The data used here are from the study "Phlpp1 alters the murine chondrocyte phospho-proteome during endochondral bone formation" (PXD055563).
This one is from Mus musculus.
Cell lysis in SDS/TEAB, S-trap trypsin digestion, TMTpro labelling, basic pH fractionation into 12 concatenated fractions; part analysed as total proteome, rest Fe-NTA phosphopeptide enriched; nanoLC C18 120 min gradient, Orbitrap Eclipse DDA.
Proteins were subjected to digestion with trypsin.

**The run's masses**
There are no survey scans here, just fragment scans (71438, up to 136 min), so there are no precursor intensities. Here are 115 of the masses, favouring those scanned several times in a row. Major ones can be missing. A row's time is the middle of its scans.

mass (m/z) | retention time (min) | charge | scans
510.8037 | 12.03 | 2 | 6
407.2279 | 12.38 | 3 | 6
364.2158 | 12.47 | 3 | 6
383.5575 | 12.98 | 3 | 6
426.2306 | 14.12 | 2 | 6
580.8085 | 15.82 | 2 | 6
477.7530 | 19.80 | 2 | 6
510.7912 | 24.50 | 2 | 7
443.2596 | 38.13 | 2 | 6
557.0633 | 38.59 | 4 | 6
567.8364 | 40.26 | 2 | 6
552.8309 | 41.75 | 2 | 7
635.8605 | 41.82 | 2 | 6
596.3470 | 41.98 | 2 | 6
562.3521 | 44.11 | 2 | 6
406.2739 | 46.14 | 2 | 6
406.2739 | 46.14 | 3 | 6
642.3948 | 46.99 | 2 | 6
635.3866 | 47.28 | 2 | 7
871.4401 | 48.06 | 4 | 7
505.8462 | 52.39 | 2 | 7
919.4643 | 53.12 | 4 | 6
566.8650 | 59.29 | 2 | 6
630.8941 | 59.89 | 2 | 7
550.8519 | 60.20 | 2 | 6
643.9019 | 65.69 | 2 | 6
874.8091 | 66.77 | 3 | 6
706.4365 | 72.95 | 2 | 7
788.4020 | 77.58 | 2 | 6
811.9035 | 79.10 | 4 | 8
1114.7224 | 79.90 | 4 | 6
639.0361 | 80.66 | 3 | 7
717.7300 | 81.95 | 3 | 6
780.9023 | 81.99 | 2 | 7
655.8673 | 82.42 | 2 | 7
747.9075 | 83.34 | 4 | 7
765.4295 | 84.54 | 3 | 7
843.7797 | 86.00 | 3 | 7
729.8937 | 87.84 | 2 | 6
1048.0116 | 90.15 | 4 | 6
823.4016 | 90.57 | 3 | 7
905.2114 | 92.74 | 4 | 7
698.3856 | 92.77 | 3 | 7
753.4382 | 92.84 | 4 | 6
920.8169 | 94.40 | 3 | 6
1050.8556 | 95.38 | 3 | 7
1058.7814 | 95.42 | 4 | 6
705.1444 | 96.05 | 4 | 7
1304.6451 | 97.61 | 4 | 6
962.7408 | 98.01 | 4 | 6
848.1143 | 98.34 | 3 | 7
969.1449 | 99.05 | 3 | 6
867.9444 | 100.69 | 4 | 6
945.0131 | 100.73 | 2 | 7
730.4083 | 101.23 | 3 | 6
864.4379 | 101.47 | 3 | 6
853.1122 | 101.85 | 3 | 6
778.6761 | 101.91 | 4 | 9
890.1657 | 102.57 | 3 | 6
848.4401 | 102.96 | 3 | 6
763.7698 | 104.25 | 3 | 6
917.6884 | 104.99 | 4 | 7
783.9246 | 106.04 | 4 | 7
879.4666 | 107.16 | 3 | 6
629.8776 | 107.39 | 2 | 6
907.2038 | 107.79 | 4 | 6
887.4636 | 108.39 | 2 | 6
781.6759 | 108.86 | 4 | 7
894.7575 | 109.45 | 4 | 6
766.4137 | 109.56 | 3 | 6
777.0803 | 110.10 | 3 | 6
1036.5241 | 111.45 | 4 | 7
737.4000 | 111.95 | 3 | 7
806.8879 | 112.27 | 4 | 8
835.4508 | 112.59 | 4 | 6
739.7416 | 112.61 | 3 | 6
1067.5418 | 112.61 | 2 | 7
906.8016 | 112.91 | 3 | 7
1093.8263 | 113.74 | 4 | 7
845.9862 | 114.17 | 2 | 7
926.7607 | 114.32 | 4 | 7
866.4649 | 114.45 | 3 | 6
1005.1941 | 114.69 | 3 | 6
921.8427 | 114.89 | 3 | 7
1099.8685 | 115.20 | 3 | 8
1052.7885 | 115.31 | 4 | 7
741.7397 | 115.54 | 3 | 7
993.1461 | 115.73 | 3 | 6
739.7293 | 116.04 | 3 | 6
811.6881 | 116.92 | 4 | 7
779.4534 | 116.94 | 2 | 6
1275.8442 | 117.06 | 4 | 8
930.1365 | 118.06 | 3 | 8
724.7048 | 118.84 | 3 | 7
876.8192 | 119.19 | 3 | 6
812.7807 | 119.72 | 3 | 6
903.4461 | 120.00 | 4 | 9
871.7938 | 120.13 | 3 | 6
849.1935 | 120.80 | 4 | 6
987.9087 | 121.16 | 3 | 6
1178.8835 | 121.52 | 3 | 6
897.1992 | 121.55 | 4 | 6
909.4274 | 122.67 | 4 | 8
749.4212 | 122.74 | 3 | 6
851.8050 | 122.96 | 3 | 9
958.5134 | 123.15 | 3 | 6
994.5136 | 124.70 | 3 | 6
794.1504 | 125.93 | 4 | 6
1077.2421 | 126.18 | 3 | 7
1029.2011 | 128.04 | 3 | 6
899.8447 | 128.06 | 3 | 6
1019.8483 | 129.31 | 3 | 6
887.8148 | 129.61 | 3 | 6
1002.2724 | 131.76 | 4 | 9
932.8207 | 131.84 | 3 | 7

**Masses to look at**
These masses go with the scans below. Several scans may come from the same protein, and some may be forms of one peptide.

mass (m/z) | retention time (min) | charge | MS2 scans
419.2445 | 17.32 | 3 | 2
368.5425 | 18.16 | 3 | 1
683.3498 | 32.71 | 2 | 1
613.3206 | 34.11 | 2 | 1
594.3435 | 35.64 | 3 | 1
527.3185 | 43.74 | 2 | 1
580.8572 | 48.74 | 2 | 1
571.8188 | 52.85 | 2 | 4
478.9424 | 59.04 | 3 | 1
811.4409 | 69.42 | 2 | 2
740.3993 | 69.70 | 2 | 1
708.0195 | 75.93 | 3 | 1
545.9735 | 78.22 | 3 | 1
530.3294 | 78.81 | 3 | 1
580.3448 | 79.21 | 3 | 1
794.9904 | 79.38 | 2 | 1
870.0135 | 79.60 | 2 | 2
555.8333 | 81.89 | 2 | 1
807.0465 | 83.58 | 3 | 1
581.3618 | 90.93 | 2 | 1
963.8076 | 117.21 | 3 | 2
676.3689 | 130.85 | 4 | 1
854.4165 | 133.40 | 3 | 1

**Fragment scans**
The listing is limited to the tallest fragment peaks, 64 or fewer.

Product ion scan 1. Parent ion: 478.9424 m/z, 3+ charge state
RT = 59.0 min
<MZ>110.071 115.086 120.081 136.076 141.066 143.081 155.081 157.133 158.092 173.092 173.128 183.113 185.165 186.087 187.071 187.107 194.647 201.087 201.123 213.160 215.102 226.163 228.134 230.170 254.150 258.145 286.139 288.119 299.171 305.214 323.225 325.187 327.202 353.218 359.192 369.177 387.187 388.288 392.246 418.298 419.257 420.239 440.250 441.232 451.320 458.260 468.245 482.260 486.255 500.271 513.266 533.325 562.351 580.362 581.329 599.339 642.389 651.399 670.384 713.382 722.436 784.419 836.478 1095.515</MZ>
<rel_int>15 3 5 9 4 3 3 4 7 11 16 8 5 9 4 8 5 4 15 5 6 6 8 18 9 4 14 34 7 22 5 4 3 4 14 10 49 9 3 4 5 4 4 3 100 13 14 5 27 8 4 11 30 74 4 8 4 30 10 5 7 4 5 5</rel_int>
Peptide candidates:
* VTADVINAAEK[TMTpro] (prob. 99%)
Marked peaks: y1 (451.320), y2 (580.362), b4 (387.187), int. TAD (288.119), y2-H2O (562.351), y3 (651.399), b5 (486.255), intact tag (305.214), a2 (173.128), b2 (201.123), a4 (359.192), b5-H2O (468.245), int. ADV (286.139), a5 (458.260), int. TA (173.092), b4-H2O (369.177), int. NA (186.087), b3-H2O (254.150), b2-H2O (183.113), int. IN (228.134), b6 (599.339), int. DV-CO (187.107), int. NA-CO (158.092), y4 (722.436), int. INA (299.171), int. DV (215.102), y1^2 (226.163), b7 (713.382), int. VI (213.160), int. VI-CO (185.165), y5 (836.478), b6-H2O (581.329), b8 (784.419), int. AE (201.087), int. AD (187.071), int. VIN (327.202), int. AA (143.081), int. AA-CO (115.086), int. TA-H2O (155.081)

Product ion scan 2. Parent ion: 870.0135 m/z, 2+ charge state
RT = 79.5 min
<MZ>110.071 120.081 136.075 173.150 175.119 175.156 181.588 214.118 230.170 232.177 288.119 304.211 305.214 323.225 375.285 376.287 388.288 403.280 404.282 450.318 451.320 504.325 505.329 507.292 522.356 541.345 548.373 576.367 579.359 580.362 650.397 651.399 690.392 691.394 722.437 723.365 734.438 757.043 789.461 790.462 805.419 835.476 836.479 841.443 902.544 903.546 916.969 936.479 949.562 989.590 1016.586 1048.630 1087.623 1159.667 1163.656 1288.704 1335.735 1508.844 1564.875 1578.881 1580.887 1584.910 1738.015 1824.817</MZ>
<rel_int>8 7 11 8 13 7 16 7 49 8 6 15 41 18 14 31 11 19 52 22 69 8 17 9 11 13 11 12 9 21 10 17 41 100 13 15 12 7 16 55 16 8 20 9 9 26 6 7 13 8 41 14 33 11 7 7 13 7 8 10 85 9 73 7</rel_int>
Against scan 1, this peptide measures about 304.21 Da heavier. Shared peaks include that scan's y1, y2, y3, y4 and y5. Moved by the same mass: that scan's b2 to 505.329, b4 to 691.394, b5 to 790.462, b6 to 903.546.
Peptide candidates:
* [TMTpro]-VTADVINAAEK[TMTpro] (prob. 99%)
Marked peaks: b4 (691.394), y1 (451.320), b5 (790.462), b1 (404.282), intact tag (305.214), a1 (376.287), b6 (903.546), y2 (580.362), y5 (836.479), b2 (505.329), y3 (651.399), y7 (1048.630), y10 (1335.735), y4 (722.437), y6 (949.562), b3 (576.367), b9 (1159.667), a3 (548.373), b10 (1288.704), y8 (1163.656), int. TAD (288.119)

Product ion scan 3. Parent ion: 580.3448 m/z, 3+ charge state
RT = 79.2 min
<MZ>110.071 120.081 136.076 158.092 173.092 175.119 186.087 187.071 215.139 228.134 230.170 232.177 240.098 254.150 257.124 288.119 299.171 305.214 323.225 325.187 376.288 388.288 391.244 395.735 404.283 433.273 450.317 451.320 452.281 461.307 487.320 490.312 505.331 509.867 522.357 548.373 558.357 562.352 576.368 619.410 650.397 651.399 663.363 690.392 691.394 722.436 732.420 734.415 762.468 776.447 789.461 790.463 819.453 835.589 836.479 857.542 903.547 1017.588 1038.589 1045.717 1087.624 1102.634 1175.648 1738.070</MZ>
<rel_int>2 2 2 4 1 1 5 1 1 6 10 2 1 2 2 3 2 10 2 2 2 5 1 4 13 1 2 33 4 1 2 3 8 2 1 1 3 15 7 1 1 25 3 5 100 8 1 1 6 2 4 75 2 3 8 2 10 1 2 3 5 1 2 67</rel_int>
The same neutral mass as scan 2, in a different charge state and at about the same time. Shared peaks include scan 2's b3, b4, b5, b6, y1, y3, y4 and y5.
Peptide candidates:
* [TMTpro]-VTADVINAAEK[TMTpro] (prob. 99%)
Marked peaks: b4 (691.394), b5 (790.463), y1 (451.320), y3 (651.399), y2-H2O (562.352), b1 (404.283), b6 (903.547), intact tag (305.214), y4 (722.436), b2 (505.331), y5 (836.479), b3 (576.368), int. IN (228.134), a5 (762.468), int. NA (186.087), int. NA-CO (158.092), b3-H2O (558.357), int. TAD (288.119), b2-H2O (487.320), y5-NH3 (819.453), a1 (376.288), int. INA (299.171), int. NAA (257.124), b7 (1017.588), int. AD (187.071), int. TA (173.092), a3 (548.373)

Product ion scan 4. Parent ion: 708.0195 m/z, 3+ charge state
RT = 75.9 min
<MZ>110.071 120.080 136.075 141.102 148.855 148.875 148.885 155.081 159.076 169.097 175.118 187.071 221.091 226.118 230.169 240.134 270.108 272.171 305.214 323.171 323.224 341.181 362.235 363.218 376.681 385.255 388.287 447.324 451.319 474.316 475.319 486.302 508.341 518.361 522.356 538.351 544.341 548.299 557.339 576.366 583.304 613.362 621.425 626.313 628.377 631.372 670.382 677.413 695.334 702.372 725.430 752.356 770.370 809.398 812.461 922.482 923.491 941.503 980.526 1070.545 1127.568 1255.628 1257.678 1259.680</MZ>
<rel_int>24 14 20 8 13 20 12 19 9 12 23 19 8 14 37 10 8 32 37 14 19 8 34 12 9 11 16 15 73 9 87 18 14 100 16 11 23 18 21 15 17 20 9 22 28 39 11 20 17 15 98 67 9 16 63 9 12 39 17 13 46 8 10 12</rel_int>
Peptide candidates:
* [TMTpro]-GLC[Trioxidation]SGPGAGEESPAATLPR (prob. 90%)
Marked peaks: y7 (725.430), b2 (475.319), b5-H2O (752.356), y8 (812.461), y11 (1127.568), y9 (941.503), intact tag (305.214), b1 (362.235), y2 (272.171), y6 (628.377), y1 (175.118), b3 (626.313), y5 (557.339), int. GE (187.071), int. GP (155.081), y4 (486.302), b4-H2O (695.334), a2 (447.324), int. PGA (226.118), y10 (1070.545), int. PA (169.097), y7^2 (363.218), y9-H2O (923.491), y3 (385.255), int. PAA (240.134), int. GE-CO (159.076), b5 (770.370), y13 (1255.628), int. PA-CO (141.102), int. PAAT (341.181)

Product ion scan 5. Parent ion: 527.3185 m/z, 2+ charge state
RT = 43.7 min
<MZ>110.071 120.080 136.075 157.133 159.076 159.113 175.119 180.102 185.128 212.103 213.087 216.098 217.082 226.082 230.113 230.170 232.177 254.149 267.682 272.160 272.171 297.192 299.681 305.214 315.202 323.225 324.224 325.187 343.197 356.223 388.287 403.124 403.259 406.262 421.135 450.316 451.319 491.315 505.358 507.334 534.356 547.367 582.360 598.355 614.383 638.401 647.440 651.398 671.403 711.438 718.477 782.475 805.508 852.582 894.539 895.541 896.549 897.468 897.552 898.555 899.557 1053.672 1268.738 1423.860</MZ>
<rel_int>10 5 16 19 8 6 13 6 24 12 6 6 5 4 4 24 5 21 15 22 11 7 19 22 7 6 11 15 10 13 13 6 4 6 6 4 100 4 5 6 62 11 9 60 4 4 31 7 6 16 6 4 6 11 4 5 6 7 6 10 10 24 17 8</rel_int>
Peptide candidates:
* IASAIM[Oxidation]K[TMTpro] (prob. 99%)
Marked peaks: y1 (451.319), y2-CH4SO (534.356), y2 (598.355), y3-CH4SO (647.440), b2 (185.128), b3 (272.160), intact tag (305.214), b3-H2O (254.149), a2 (157.133), y3 (711.438), b4-H2O (325.187), int. ASA-H2O (212.103), b4 (343.197), a4 (315.202), y5-CH4SO (805.508), y4-CH4SO (718.477), int. ASA (230.113), y4 (782.475)

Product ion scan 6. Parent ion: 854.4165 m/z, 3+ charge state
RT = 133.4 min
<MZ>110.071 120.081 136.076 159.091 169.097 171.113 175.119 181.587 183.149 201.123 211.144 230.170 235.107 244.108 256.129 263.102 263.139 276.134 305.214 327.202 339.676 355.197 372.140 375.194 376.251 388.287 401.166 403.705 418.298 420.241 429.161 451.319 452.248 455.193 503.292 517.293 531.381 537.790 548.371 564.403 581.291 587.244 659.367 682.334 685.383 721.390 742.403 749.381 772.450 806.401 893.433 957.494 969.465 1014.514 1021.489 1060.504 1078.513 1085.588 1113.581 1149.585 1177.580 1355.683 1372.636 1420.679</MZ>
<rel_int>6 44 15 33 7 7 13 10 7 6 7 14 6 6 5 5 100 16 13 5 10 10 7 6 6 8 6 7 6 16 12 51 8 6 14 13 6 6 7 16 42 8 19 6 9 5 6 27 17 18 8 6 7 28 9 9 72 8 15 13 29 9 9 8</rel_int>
Peptide candidates:
* [TMTpro]-M[Oxidation]EPAGSQGVWGLDDFQFLPF (prob. 99%)
Marked peaks: y2 (263.139), b8 (1078.513), immonium F (120.081), b2 (581.291), immonium W (159.091), b9 (1177.580), b8-CH4SO (1014.514), b4 (749.381), b5 (806.401), int. FQ (276.134), b9-CH4SO (1113.581), intact tag (305.214), b2-CH4SO (517.293), a9 (1149.585), b7 (1021.489), b4-CH4SO (685.383), b8-H2O (1060.504), b6 (893.433), b11 (1420.679), b1 (452.248), int. LP-CO (183.149), int. PA (169.097), int. GL (171.113), int. LP (211.144), int. GLDD (401.166), int. WG (244.108), b5-CH4SO (742.403), int. DF-CO (235.107), b7-CH4SO (957.494), a4 (721.390), int. DF (263.102)

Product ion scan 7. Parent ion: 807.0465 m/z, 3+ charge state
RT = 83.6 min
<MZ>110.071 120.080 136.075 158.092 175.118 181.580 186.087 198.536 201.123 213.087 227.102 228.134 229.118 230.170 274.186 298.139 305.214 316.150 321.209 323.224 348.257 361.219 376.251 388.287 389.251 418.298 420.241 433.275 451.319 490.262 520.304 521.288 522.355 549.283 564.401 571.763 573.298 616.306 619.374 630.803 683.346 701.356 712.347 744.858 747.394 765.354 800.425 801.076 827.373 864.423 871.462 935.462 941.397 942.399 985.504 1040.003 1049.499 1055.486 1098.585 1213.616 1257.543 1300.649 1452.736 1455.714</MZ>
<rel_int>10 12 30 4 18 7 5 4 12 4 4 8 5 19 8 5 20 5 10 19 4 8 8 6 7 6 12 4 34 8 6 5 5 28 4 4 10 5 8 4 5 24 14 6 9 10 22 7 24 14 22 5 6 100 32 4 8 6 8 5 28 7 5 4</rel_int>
Peptide candidates:
* [TMTpro]-DEYDDLSDLNAVQM[Oxidation]ESVR (prob. 99%)
Marked peaks: b5 (942.399), y9-CH4SO (985.504), immonium Y (136.075), b2 (549.283), b8 (1257.543), b4 (827.373), y6-CH4SO (701.356), y7-CH4SO (800.425), y8-CH4SO (871.462), intact tag (305.214), y1 (175.118), b3 (712.347), y7 (864.423), int. LS (201.123), b1 (420.241), y6 (765.354), y5-CH4SO (573.298), y2 (274.186), y10-CH4SO (1098.585), y3 (361.219), y9 (1049.499), int. LN (228.134), y4 (490.262), y12-CH4SO (1300.649), b6 (1055.486), a2 (521.288), int. NA (186.087), int. DLS-H2O (298.139), y11-CH4SO (1213.616), int. DL (229.118), y8 (935.462), int. DLS (316.150), y11-NH3^2 (630.803), y1-NH3 (158.092)

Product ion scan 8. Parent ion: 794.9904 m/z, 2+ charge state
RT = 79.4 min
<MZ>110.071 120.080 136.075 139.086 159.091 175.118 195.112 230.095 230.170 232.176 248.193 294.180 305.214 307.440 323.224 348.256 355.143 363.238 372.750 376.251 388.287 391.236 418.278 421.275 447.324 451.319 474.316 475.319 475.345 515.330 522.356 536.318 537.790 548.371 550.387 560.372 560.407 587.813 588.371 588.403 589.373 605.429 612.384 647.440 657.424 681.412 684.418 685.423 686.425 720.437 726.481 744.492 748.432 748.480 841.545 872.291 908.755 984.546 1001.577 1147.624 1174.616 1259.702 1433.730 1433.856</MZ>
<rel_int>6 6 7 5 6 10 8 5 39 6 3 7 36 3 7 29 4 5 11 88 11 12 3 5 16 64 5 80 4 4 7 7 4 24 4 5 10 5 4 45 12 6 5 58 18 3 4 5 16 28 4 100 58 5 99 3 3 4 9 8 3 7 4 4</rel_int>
Peptide candidates:
* [TMTpro]-AVLC[Carbamidomethyl]PPPVK[TMTpro] (prob. 99%)
Marked peaks: y4 (744.492), y5 (841.545), b1 (376.251), b2 (475.319), y1 (451.319), y3 (647.440), b4 (748.432), b3 (588.403), intact tag (305.214), a1 (348.256), a4 (720.437), a2 (447.324), int. PPPV (391.236), y4^2 (372.750), a3 (560.407), y6 (1001.577), int. PP (195.112), int. PPV (294.180), y5^2 (421.275), y2 (550.387), y6-NH3 (984.546), y4-H2O (726.481), int. C[Carbamidomethyl]PP (355.143)

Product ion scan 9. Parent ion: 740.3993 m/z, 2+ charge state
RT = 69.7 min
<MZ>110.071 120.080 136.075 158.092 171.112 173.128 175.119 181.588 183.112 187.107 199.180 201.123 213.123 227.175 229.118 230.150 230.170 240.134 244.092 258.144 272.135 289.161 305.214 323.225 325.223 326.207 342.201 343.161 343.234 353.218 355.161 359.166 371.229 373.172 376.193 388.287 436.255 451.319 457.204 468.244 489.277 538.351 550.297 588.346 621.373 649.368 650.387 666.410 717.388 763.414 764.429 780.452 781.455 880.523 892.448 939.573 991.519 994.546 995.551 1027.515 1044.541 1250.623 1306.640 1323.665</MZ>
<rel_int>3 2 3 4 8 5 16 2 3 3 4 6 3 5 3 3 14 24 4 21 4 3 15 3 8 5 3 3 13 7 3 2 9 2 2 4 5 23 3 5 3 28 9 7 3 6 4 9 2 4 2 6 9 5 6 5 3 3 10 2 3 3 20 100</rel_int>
Peptide candidates:
* [TMTpro]-MNVNEVISNR (prob. 99%)
Marked peaks: y1 (175.119), intact tag (305.214), b2 (550.297), y5 (588.346), b5 (892.448), b3 (649.368), b1 (436.255), y2-NH3 (272.135), y1-NH3 (158.092), b4 (763.414), b6 (991.519), y9 (1044.541), y2 (289.161), y4 (489.277), a3 (621.373), y3-NH3 (359.166), y6 (717.388), y9-NH3 (1027.515), y3 (376.193)

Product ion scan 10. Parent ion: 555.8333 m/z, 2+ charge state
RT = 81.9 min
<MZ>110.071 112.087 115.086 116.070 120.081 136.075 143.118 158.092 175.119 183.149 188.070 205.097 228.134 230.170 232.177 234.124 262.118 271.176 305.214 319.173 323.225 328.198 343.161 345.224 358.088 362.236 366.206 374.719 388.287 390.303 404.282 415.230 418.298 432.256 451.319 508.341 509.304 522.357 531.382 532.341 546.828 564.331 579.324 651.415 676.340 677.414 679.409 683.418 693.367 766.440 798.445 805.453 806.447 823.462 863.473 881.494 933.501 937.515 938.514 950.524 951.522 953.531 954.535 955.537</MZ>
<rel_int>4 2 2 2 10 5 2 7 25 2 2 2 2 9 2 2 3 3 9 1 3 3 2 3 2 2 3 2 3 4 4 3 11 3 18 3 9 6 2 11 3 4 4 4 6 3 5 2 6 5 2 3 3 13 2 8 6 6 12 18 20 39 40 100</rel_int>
Peptide candidates:
* [TMTpro]-LNFSGLR (prob. 99%)
Marked peaks: y1 (175.119), b5 (823.462), b1 (418.298), b2 (532.341), immonium F (120.081), intact tag (305.214), y1-NH3 (158.092), y6 (693.367), y6-NH3 (676.340), b3 (679.409), b4 (766.440), a1 (390.303), y5 (579.324), a3 (651.415), prec-H2O^2 (546.828), y4 (432.256), y4-NH3 (415.230), y3-NH3 (328.198), y3 (345.224), y2-NH3 (271.176), b5-H2O (805.453), immonium R-NH3 (112.087)

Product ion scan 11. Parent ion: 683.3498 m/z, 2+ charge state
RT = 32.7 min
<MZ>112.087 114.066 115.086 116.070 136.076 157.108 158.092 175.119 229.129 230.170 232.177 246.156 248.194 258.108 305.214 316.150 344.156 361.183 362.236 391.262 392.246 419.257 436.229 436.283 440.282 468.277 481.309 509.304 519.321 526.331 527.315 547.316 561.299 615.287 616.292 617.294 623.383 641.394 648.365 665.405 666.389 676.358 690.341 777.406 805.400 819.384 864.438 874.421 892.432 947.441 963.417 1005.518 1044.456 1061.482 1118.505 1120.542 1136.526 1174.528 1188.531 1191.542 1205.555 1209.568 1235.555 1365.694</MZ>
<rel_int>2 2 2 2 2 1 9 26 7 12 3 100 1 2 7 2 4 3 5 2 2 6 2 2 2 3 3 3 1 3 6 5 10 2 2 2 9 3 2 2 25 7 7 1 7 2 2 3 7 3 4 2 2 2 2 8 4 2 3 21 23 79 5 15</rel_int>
Peptide candidates:
* [TMTpro]-NQEESIDAR (prob. 99%)
Marked peaks: y2 (246.156), y1 (175.119), prec (1365.694), y5 (561.299), y1-NH3 (158.092), b7 (1120.542), y6 (690.341), b3 (676.358), y2-NH3 (229.129), b4 (805.400), intact tag (305.214), b5 (892.432), b1 (419.257), b2 (547.316), y3-NH3 (344.156), y3 (361.183), b5-H2O (874.421), y8 (947.441), immonium R-NH3 (112.087), y7 (819.384), a3 (648.365), a1 (391.262), int. QE (258.108), a5 (864.438), b6 (1005.518), int. SID (316.150), y1-H2O (157.108), a2 (519.321), a4 (777.406)

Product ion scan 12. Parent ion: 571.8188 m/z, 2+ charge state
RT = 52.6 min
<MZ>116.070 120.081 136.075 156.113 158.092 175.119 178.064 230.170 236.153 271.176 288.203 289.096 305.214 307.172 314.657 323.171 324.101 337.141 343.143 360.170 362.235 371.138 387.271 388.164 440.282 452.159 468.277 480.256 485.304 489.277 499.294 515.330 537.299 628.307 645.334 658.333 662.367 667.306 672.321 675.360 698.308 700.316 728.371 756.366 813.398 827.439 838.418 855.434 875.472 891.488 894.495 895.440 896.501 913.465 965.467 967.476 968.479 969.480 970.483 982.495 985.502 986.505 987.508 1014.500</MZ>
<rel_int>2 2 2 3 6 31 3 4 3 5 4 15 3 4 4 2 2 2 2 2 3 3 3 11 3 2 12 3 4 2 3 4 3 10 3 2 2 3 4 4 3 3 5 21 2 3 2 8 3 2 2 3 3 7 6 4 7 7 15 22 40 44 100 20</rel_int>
Peptide candidates: not identified

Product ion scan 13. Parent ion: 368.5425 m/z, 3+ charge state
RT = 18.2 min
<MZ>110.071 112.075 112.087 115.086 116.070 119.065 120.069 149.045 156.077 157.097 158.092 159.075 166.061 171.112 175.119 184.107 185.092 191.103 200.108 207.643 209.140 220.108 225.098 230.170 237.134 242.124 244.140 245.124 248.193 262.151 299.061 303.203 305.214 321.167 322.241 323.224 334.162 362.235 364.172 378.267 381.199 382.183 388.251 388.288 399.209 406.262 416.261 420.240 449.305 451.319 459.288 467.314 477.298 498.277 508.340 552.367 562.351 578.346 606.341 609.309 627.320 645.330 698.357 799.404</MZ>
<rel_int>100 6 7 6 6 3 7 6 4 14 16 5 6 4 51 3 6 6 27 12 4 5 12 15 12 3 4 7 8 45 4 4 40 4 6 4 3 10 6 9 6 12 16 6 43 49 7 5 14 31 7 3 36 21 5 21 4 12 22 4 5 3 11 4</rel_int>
Peptide candidates:
* [TMTpro]-TAEVHSR (prob. 99%)
Marked peaks: immonium H (110.071), y1 (175.119), b1 (406.262), y2 (262.151), y3 (399.209), intact tag (305.214), b2 (477.298), y3^2 (200.108), b3 (606.341), y4 (498.277), y1-NH3 (158.092), a2 (449.305), int. VH (237.134), a3 (578.346), y3-NH3 (382.183), int. HS (225.098), y6 (698.357), a1 (378.267), b2-H2O (459.288), y2-NH3 (245.124), immonium R-NH3 (112.087), y3-H2O^2 (191.103), y3-H2O (381.199), y5 (627.320), y2-H2O (244.140), int. VH-CO (209.140), y5-H2O (609.309)

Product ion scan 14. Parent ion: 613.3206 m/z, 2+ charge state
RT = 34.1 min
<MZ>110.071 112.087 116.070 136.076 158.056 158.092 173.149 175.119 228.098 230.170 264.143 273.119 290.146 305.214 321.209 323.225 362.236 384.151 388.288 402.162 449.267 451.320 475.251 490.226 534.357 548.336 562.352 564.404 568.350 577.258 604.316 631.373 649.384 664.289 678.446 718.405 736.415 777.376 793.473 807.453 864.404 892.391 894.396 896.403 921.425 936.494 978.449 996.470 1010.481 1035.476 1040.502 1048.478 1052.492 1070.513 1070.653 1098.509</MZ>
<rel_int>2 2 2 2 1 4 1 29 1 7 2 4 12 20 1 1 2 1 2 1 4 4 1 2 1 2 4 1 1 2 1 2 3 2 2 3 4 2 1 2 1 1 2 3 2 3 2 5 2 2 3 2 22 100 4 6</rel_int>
Peptide candidates:
* [TMTpro]-GSLSSAEDR (prob. 99%)
Marked peaks: y1 (175.119), intact tag (305.214), y2 (290.146), b3 (562.352), b2 (449.267), y1-NH3 (158.092), y2-NH3 (273.119), b5 (736.415), b4 (649.384), b5-H2O (718.405), b7 (936.494), b6 (807.453), y6 (664.289), y5 (577.258), b1 (362.236), immonium R-NH3 (112.087), y4 (490.226), y7 (777.376), b4-H2O (631.373), y8 (864.404), prec-H2O^2 (604.316), a3 (534.357), y3-NH3 (402.162)

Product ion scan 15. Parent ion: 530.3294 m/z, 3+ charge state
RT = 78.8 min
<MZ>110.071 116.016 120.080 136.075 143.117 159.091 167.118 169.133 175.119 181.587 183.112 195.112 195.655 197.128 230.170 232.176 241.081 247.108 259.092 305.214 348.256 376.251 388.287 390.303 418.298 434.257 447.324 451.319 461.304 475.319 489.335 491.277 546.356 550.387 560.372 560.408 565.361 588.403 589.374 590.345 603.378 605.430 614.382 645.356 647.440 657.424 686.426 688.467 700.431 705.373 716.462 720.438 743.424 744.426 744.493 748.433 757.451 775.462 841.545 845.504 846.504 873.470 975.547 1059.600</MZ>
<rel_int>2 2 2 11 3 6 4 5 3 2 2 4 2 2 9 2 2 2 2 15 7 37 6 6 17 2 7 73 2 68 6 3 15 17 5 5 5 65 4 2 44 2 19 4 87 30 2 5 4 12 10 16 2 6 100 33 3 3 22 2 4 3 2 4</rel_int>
The same neutral mass as scan 8, in a different charge state. Recurring here: scan 8's b2, b3, b4, y1, y2, y3, y4 and y5.
Peptide candidates:
* [TMTpro]-AVLC[Carbamidomethyl]PPPVK[TMTpro] (prob. 99%)
Marked peaks: y4 (744.493), y3 (647.440), y1 (451.319), b2 (475.319), b3 (588.403), b1 (376.251), b4 (748.433), y5 (841.545), y2 (550.387), a4 (720.438), intact tag (305.214), a2 (447.324), a1 (348.256), int. PV-CO (169.133), a3 (560.408), int. PP-CO (167.118), int. PP (195.112), int. PV (197.128)
Probably mixed in: [TMTpro]-IQGIEEYK[TMTpro] (3+), giving b2 (546.356), b3 (603.378), y2 (614.382), b4 (716.462), y3 (743.424), b5 (845.504)

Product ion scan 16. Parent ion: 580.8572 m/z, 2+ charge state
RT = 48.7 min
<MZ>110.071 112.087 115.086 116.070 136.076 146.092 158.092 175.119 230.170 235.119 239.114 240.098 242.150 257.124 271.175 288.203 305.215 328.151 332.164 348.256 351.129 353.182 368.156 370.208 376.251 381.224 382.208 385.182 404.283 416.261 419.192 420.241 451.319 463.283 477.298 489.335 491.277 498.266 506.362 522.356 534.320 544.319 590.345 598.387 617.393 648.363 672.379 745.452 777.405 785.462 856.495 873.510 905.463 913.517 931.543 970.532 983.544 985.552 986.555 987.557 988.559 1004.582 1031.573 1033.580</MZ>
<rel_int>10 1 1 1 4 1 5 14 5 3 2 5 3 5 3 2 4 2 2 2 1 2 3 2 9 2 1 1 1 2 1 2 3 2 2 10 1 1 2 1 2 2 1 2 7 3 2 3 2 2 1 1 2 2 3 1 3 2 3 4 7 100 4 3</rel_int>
Peptide candidates:
* [TMTpro]-ALQQQLR (prob. 99%)
Marked peaks: y1 (175.119), b2 (489.335), b1 (376.251), b3 (617.393), y1-NH3 (158.092), intact tag (305.215), y2-NH3 (271.175), b4 (745.452), a1 (348.256), y6 (785.462), y5 (672.379), y2 (288.203), y4 (544.319), int. LQQ (370.208), y3 (416.261), int. QQQ (385.182), b5 (873.510), int. LQQQ (498.266), immonium R-NH3 (112.087)

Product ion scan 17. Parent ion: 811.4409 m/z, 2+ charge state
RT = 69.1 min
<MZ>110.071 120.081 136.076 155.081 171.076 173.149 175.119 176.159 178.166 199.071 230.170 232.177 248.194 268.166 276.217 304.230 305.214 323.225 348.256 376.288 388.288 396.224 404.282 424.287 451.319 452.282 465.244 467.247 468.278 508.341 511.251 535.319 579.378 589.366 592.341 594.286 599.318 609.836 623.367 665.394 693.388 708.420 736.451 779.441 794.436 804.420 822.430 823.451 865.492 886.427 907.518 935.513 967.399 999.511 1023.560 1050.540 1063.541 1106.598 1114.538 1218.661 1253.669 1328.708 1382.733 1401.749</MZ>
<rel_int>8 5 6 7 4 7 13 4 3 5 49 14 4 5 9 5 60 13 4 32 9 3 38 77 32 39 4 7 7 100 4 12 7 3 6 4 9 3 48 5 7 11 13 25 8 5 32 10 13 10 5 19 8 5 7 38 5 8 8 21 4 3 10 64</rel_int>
Peptide candidates:
* [TMTpro]-FM[Oxidation]GTELN[Deamidated]GK[TMTpro] (prob. 99%)
Marked peaks: y2 (508.341), a1 (424.287), intact tag (305.214), y3 (623.367), b1 (452.282), b7-CH4SO (1050.540), b5-CH4SO (822.430), y1 (451.319), prec-CH4SO^2 (779.441), b6-CH4SO (935.513), y5 (865.492), y4 (736.451), b2-CH4SO (535.319), b5 (886.427), b2 (599.318), y8-CH4SO (1106.598), b7 (1114.538), b4-CH4SO (693.388), y7 (1023.560), b3-CH4SO (592.341), b6 (999.511), immonium F (120.081)

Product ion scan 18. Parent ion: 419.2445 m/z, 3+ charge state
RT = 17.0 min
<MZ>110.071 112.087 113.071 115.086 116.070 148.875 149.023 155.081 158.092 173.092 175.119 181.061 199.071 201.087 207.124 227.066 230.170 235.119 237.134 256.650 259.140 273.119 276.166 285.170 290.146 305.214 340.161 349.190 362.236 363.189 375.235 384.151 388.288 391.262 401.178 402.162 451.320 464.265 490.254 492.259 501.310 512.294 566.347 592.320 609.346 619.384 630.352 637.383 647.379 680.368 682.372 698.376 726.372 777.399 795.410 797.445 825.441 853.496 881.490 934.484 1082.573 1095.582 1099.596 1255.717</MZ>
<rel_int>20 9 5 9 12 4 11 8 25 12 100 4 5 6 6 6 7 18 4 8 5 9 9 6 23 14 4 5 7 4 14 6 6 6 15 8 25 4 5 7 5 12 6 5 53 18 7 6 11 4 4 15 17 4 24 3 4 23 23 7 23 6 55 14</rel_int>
Peptide candidates:
* [TMTpro]-RGEPHVTR (prob. 99%)
Marked peaks: y1 (175.119), y5 (609.346), y1-NH3 (158.092), y7 (795.410), a5 (853.496), b5 (881.490), immonium H (110.071), int. PH (235.119), a3 (619.384), intact tag (305.214), y3 (375.235), prec (1255.717), y4 (512.294), b3 (647.379), y2 (276.166), immonium R-NH3 (112.087), y4^2 (256.650), b3-NH3 (630.352), int. PH-CO (207.124), b2-NH3 (501.310), y2-NH3 (259.140), y5-NH3 (592.320), y7-H2O (777.399), int. HV (237.134)

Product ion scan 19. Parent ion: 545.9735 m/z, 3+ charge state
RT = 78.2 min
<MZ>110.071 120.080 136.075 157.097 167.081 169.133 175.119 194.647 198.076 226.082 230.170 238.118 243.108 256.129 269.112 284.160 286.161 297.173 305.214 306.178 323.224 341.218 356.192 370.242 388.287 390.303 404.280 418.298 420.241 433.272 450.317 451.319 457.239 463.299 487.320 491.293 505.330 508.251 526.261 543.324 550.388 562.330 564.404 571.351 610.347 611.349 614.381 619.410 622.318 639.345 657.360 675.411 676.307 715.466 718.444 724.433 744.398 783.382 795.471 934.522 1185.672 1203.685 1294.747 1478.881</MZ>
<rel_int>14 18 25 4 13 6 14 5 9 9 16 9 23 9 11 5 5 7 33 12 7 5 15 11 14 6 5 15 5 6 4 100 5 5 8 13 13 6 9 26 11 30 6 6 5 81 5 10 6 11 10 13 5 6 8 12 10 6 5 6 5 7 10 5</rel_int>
Peptide candidates:
* NQLTSLPSAIC[Carbamidomethyl]K[TMTpro] (prob. 99%)
Marked peaks: y1 (451.319), y2 (611.349), intact tag (305.214), b2 (243.108), b3 (356.192), y3 (724.433), y2^2 (306.178), b6-H2O (639.345), b6 (657.360), int. PSA (256.129), b2-NH3 (226.082), int. PSA-H2O (238.118), b5-H2O (526.261), b4 (457.239), y4 (795.471)

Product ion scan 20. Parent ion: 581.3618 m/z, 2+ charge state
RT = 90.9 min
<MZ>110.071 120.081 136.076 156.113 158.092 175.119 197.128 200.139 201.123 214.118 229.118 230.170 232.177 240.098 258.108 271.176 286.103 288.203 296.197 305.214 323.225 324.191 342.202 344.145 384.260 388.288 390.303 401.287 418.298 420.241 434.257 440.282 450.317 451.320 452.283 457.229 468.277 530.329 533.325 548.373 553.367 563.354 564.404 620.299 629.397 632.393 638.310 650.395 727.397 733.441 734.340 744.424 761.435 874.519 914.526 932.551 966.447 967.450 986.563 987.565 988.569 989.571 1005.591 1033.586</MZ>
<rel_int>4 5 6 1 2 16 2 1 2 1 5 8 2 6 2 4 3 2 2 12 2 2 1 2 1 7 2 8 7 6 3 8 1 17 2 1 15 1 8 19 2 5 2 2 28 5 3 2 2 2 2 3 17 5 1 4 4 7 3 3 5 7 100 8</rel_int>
Peptide candidates:
* [TMTpro]-IDVEILR (prob. 99%)
Marked peaks: y5 (629.397), b4 (761.435), y1 (175.119), intact tag (305.214), b2 (533.325), y3 (401.287), b1 (418.298), b3 (632.393), b5 (874.519), y2-NH3 (271.176), y6 (744.424), y1-NH3 (158.092), a1 (390.303), int. VEI-H2O (324.191), y2 (288.203), int. DVE (344.145), y6-NH3 (727.397), a4 (733.441), int. DVEI (457.229), y3-NH3 (384.260), int. VEI (342.202), y4 (530.329)

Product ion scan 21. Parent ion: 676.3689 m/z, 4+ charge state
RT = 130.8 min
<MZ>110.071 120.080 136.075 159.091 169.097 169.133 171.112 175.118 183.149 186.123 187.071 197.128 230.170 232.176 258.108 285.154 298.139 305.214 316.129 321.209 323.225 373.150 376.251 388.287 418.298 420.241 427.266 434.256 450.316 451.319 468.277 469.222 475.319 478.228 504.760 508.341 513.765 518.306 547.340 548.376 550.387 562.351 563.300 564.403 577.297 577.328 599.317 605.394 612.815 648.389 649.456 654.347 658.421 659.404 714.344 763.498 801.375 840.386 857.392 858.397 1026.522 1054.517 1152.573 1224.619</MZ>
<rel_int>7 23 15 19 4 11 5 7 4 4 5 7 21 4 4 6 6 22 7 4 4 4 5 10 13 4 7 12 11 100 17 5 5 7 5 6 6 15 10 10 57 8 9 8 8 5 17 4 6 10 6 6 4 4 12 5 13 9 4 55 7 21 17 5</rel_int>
Peptide candidates:
* [TMTpro]-YMN[Deamidated]SGPVVAMVWEGLNVVK[TMTpro] (prob. 99%)
Marked peaks: y1 (451.319), y2 (550.387), b5 (858.397), intact tag (305.214), b7 (1054.517), immonium W (159.091), b1 (468.277), b2 (599.317), immonium Y (136.075), b4 (801.375), b3 (714.344), int. PV-CO (169.133), b5-H2O (840.386), a7 (1026.522), int. PV (197.128), int. WE (316.129), y3 (649.456), int. GLN (285.154), b9 (1224.619), y4 (763.498), int. VA (171.112), int. EG (187.071), int. WEG (373.150)

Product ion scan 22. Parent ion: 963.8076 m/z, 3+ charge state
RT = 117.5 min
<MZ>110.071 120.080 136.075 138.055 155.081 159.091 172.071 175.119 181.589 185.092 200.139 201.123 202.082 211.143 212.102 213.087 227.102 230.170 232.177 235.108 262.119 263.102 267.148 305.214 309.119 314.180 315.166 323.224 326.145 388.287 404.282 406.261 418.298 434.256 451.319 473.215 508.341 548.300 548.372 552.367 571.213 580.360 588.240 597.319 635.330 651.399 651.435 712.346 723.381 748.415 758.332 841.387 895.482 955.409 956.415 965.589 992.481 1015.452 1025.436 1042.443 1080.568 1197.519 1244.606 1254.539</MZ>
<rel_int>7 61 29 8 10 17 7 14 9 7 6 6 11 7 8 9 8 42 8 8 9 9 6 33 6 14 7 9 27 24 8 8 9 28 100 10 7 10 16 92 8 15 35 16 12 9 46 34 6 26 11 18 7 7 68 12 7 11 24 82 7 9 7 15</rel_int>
Peptide candidates:
* [TMTpro]-EYDEDSPGGNFDFFSNLVTK[TMTpro] (prob. 99%)
Marked peaks: y1 (451.319), y2 (552.367), b5 (956.415), immonium F (120.080), y3 (651.435), int. PGGNFD (588.240), b3 (712.346), intact tag (305.214), immonium Y (136.075), b1 (434.256), int. PGGN (326.145), b6-H2O (1025.436), b4 (841.387), b2 (597.319), b9 (1254.539), y6 (965.589), int. SN (202.082), int. PGGNF (473.215), int. PG (155.081), int. NF (262.119), b8 (1197.519), int. FD (263.102), int. FS (235.108), int. PGG (212.102), a1 (406.261), int. SP (185.092), int. SNL (315.166), int. GN (172.071), int. VT (201.123)

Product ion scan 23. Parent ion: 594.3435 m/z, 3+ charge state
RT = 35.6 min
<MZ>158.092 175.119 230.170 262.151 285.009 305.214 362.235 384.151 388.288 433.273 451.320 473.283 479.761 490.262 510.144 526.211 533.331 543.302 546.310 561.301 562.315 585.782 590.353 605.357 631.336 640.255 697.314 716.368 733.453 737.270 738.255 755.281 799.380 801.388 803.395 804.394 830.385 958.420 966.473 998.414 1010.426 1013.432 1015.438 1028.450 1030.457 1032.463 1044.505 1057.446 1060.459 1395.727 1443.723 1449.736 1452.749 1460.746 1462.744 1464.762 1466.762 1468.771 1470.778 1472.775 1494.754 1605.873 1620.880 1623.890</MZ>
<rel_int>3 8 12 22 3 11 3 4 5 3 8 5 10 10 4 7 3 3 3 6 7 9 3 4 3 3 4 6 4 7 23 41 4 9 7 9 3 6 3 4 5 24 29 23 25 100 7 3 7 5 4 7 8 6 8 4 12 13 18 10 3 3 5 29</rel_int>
Peptide candidates:
* [TMTpro]-K[TMTpro]AQENEQIGR (prob. 90%)
Marked peaks: intact tag (305.214), y1 (175.119), y9 (1044.505), y6 (716.368), y4 (473.283), y1-NH3 (158.092), b4^2 (533.331), b5^2 (590.353)

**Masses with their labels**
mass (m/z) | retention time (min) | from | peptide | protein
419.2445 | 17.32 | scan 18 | [TMTpro]-RGEPHVTR | Ppp2ca (or a close relative)
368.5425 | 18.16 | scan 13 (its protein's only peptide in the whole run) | [TMTpro]-TAEVHSR | Calhm2 (rests on one peptide)
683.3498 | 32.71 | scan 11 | [TMTpro]-NQEESIDAR | Flii
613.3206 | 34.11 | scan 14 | [TMTpro]-GSLSSAEDR | Ddhd2
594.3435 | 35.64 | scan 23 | [TMTpro]-K[TMTpro]AQENEQIGR | Ddhd2
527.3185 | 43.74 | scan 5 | IASAIM[Oxidation]K[TMTpro] | Fh
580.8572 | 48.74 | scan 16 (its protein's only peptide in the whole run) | [TMTpro]-ALQQQLR | Dus3l (rests on one peptide)
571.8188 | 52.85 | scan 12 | unknown | -
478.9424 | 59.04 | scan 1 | VTADVINAAEK[TMTpro] | Phgdh
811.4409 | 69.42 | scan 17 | [TMTpro]-FM[Oxidation]GTELN[Deamidated]GK[TMTpro] | Phgdh
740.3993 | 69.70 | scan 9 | [TMTpro]-MNVNEVISNR | Fh
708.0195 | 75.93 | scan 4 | [TMTpro]-GLC[Trioxidation]SGPGAGEESPAATLPR | Pgrmc2
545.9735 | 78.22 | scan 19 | NQLTSLPSAIC[Carbamidomethyl]K[TMTpro] | Flii
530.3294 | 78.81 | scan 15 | [TMTpro]-AVLC[Carbamidomethyl]PPPVK[TMTpro] | Rac1 (or a close relative)
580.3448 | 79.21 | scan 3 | [TMTpro]-VTADVINAAEK[TMTpro] | Phgdh
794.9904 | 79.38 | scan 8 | [TMTpro]-AVLC[Carbamidomethyl]PPPVK[TMTpro] | Rac1 (or a close relative)
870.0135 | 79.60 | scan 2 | [TMTpro]-VTADVINAAEK[TMTpro] | Phgdh
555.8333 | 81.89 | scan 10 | [TMTpro]-LNFSGLR | Cbr2
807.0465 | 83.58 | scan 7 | [TMTpro]-DEYDDLSDLNAVQM[Oxidation]ESVR | Pgrmc2
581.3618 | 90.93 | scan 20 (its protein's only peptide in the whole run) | [TMTpro]-IDVEILR | Dsc1, a contaminant (rests on one peptide)
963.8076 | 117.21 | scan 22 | [TMTpro]-EYDEDSPGGNFDFFSNLVTK[TMTpro] | Sdr39u1
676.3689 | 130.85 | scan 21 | [TMTpro]-YMN[Deamidated]SGPVVAMVWEGLNVVK[TMTpro] | Nme2
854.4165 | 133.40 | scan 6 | [TMTpro]-M[Oxidation]EPAGSQGVWGLDDFQFLPF | Ptpa

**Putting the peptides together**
- Scans 1, 2, 3 and 17: 2 peptides of D-3-phosphoglycerate dehydrogenase (Phgdh, Q61753). These scans cover residues 59-69 and 138-146 of its 533 residues.
- Scans 4 and 7: 2 peptides of Membrane-associated progesterone receptor component 2 (Pgrmc2, Q80UU9). These scans cover residues 73-91 and 161-178 of its 217 residues.
- Scans 5 and 9: 2 peptides of Fumarate hydratase, mitochondrial (Fh, P97807). These scans cover residues 113-119 and 148-157 of its 507 residues.
- Scans 11 and 19: 2 peptides of Protein flightless-1 homolog (Flii, Q9JJ28). These scans cover residues 279-290 and 459-467 of its 1271 residues.
- Scans 14 and 23: 2 peptides of Triacylglycerol hydrolase DDHD2 (Ddhd2, Q80Y98). These scans cover residues 255-264 and 376-384 of its 699 residues.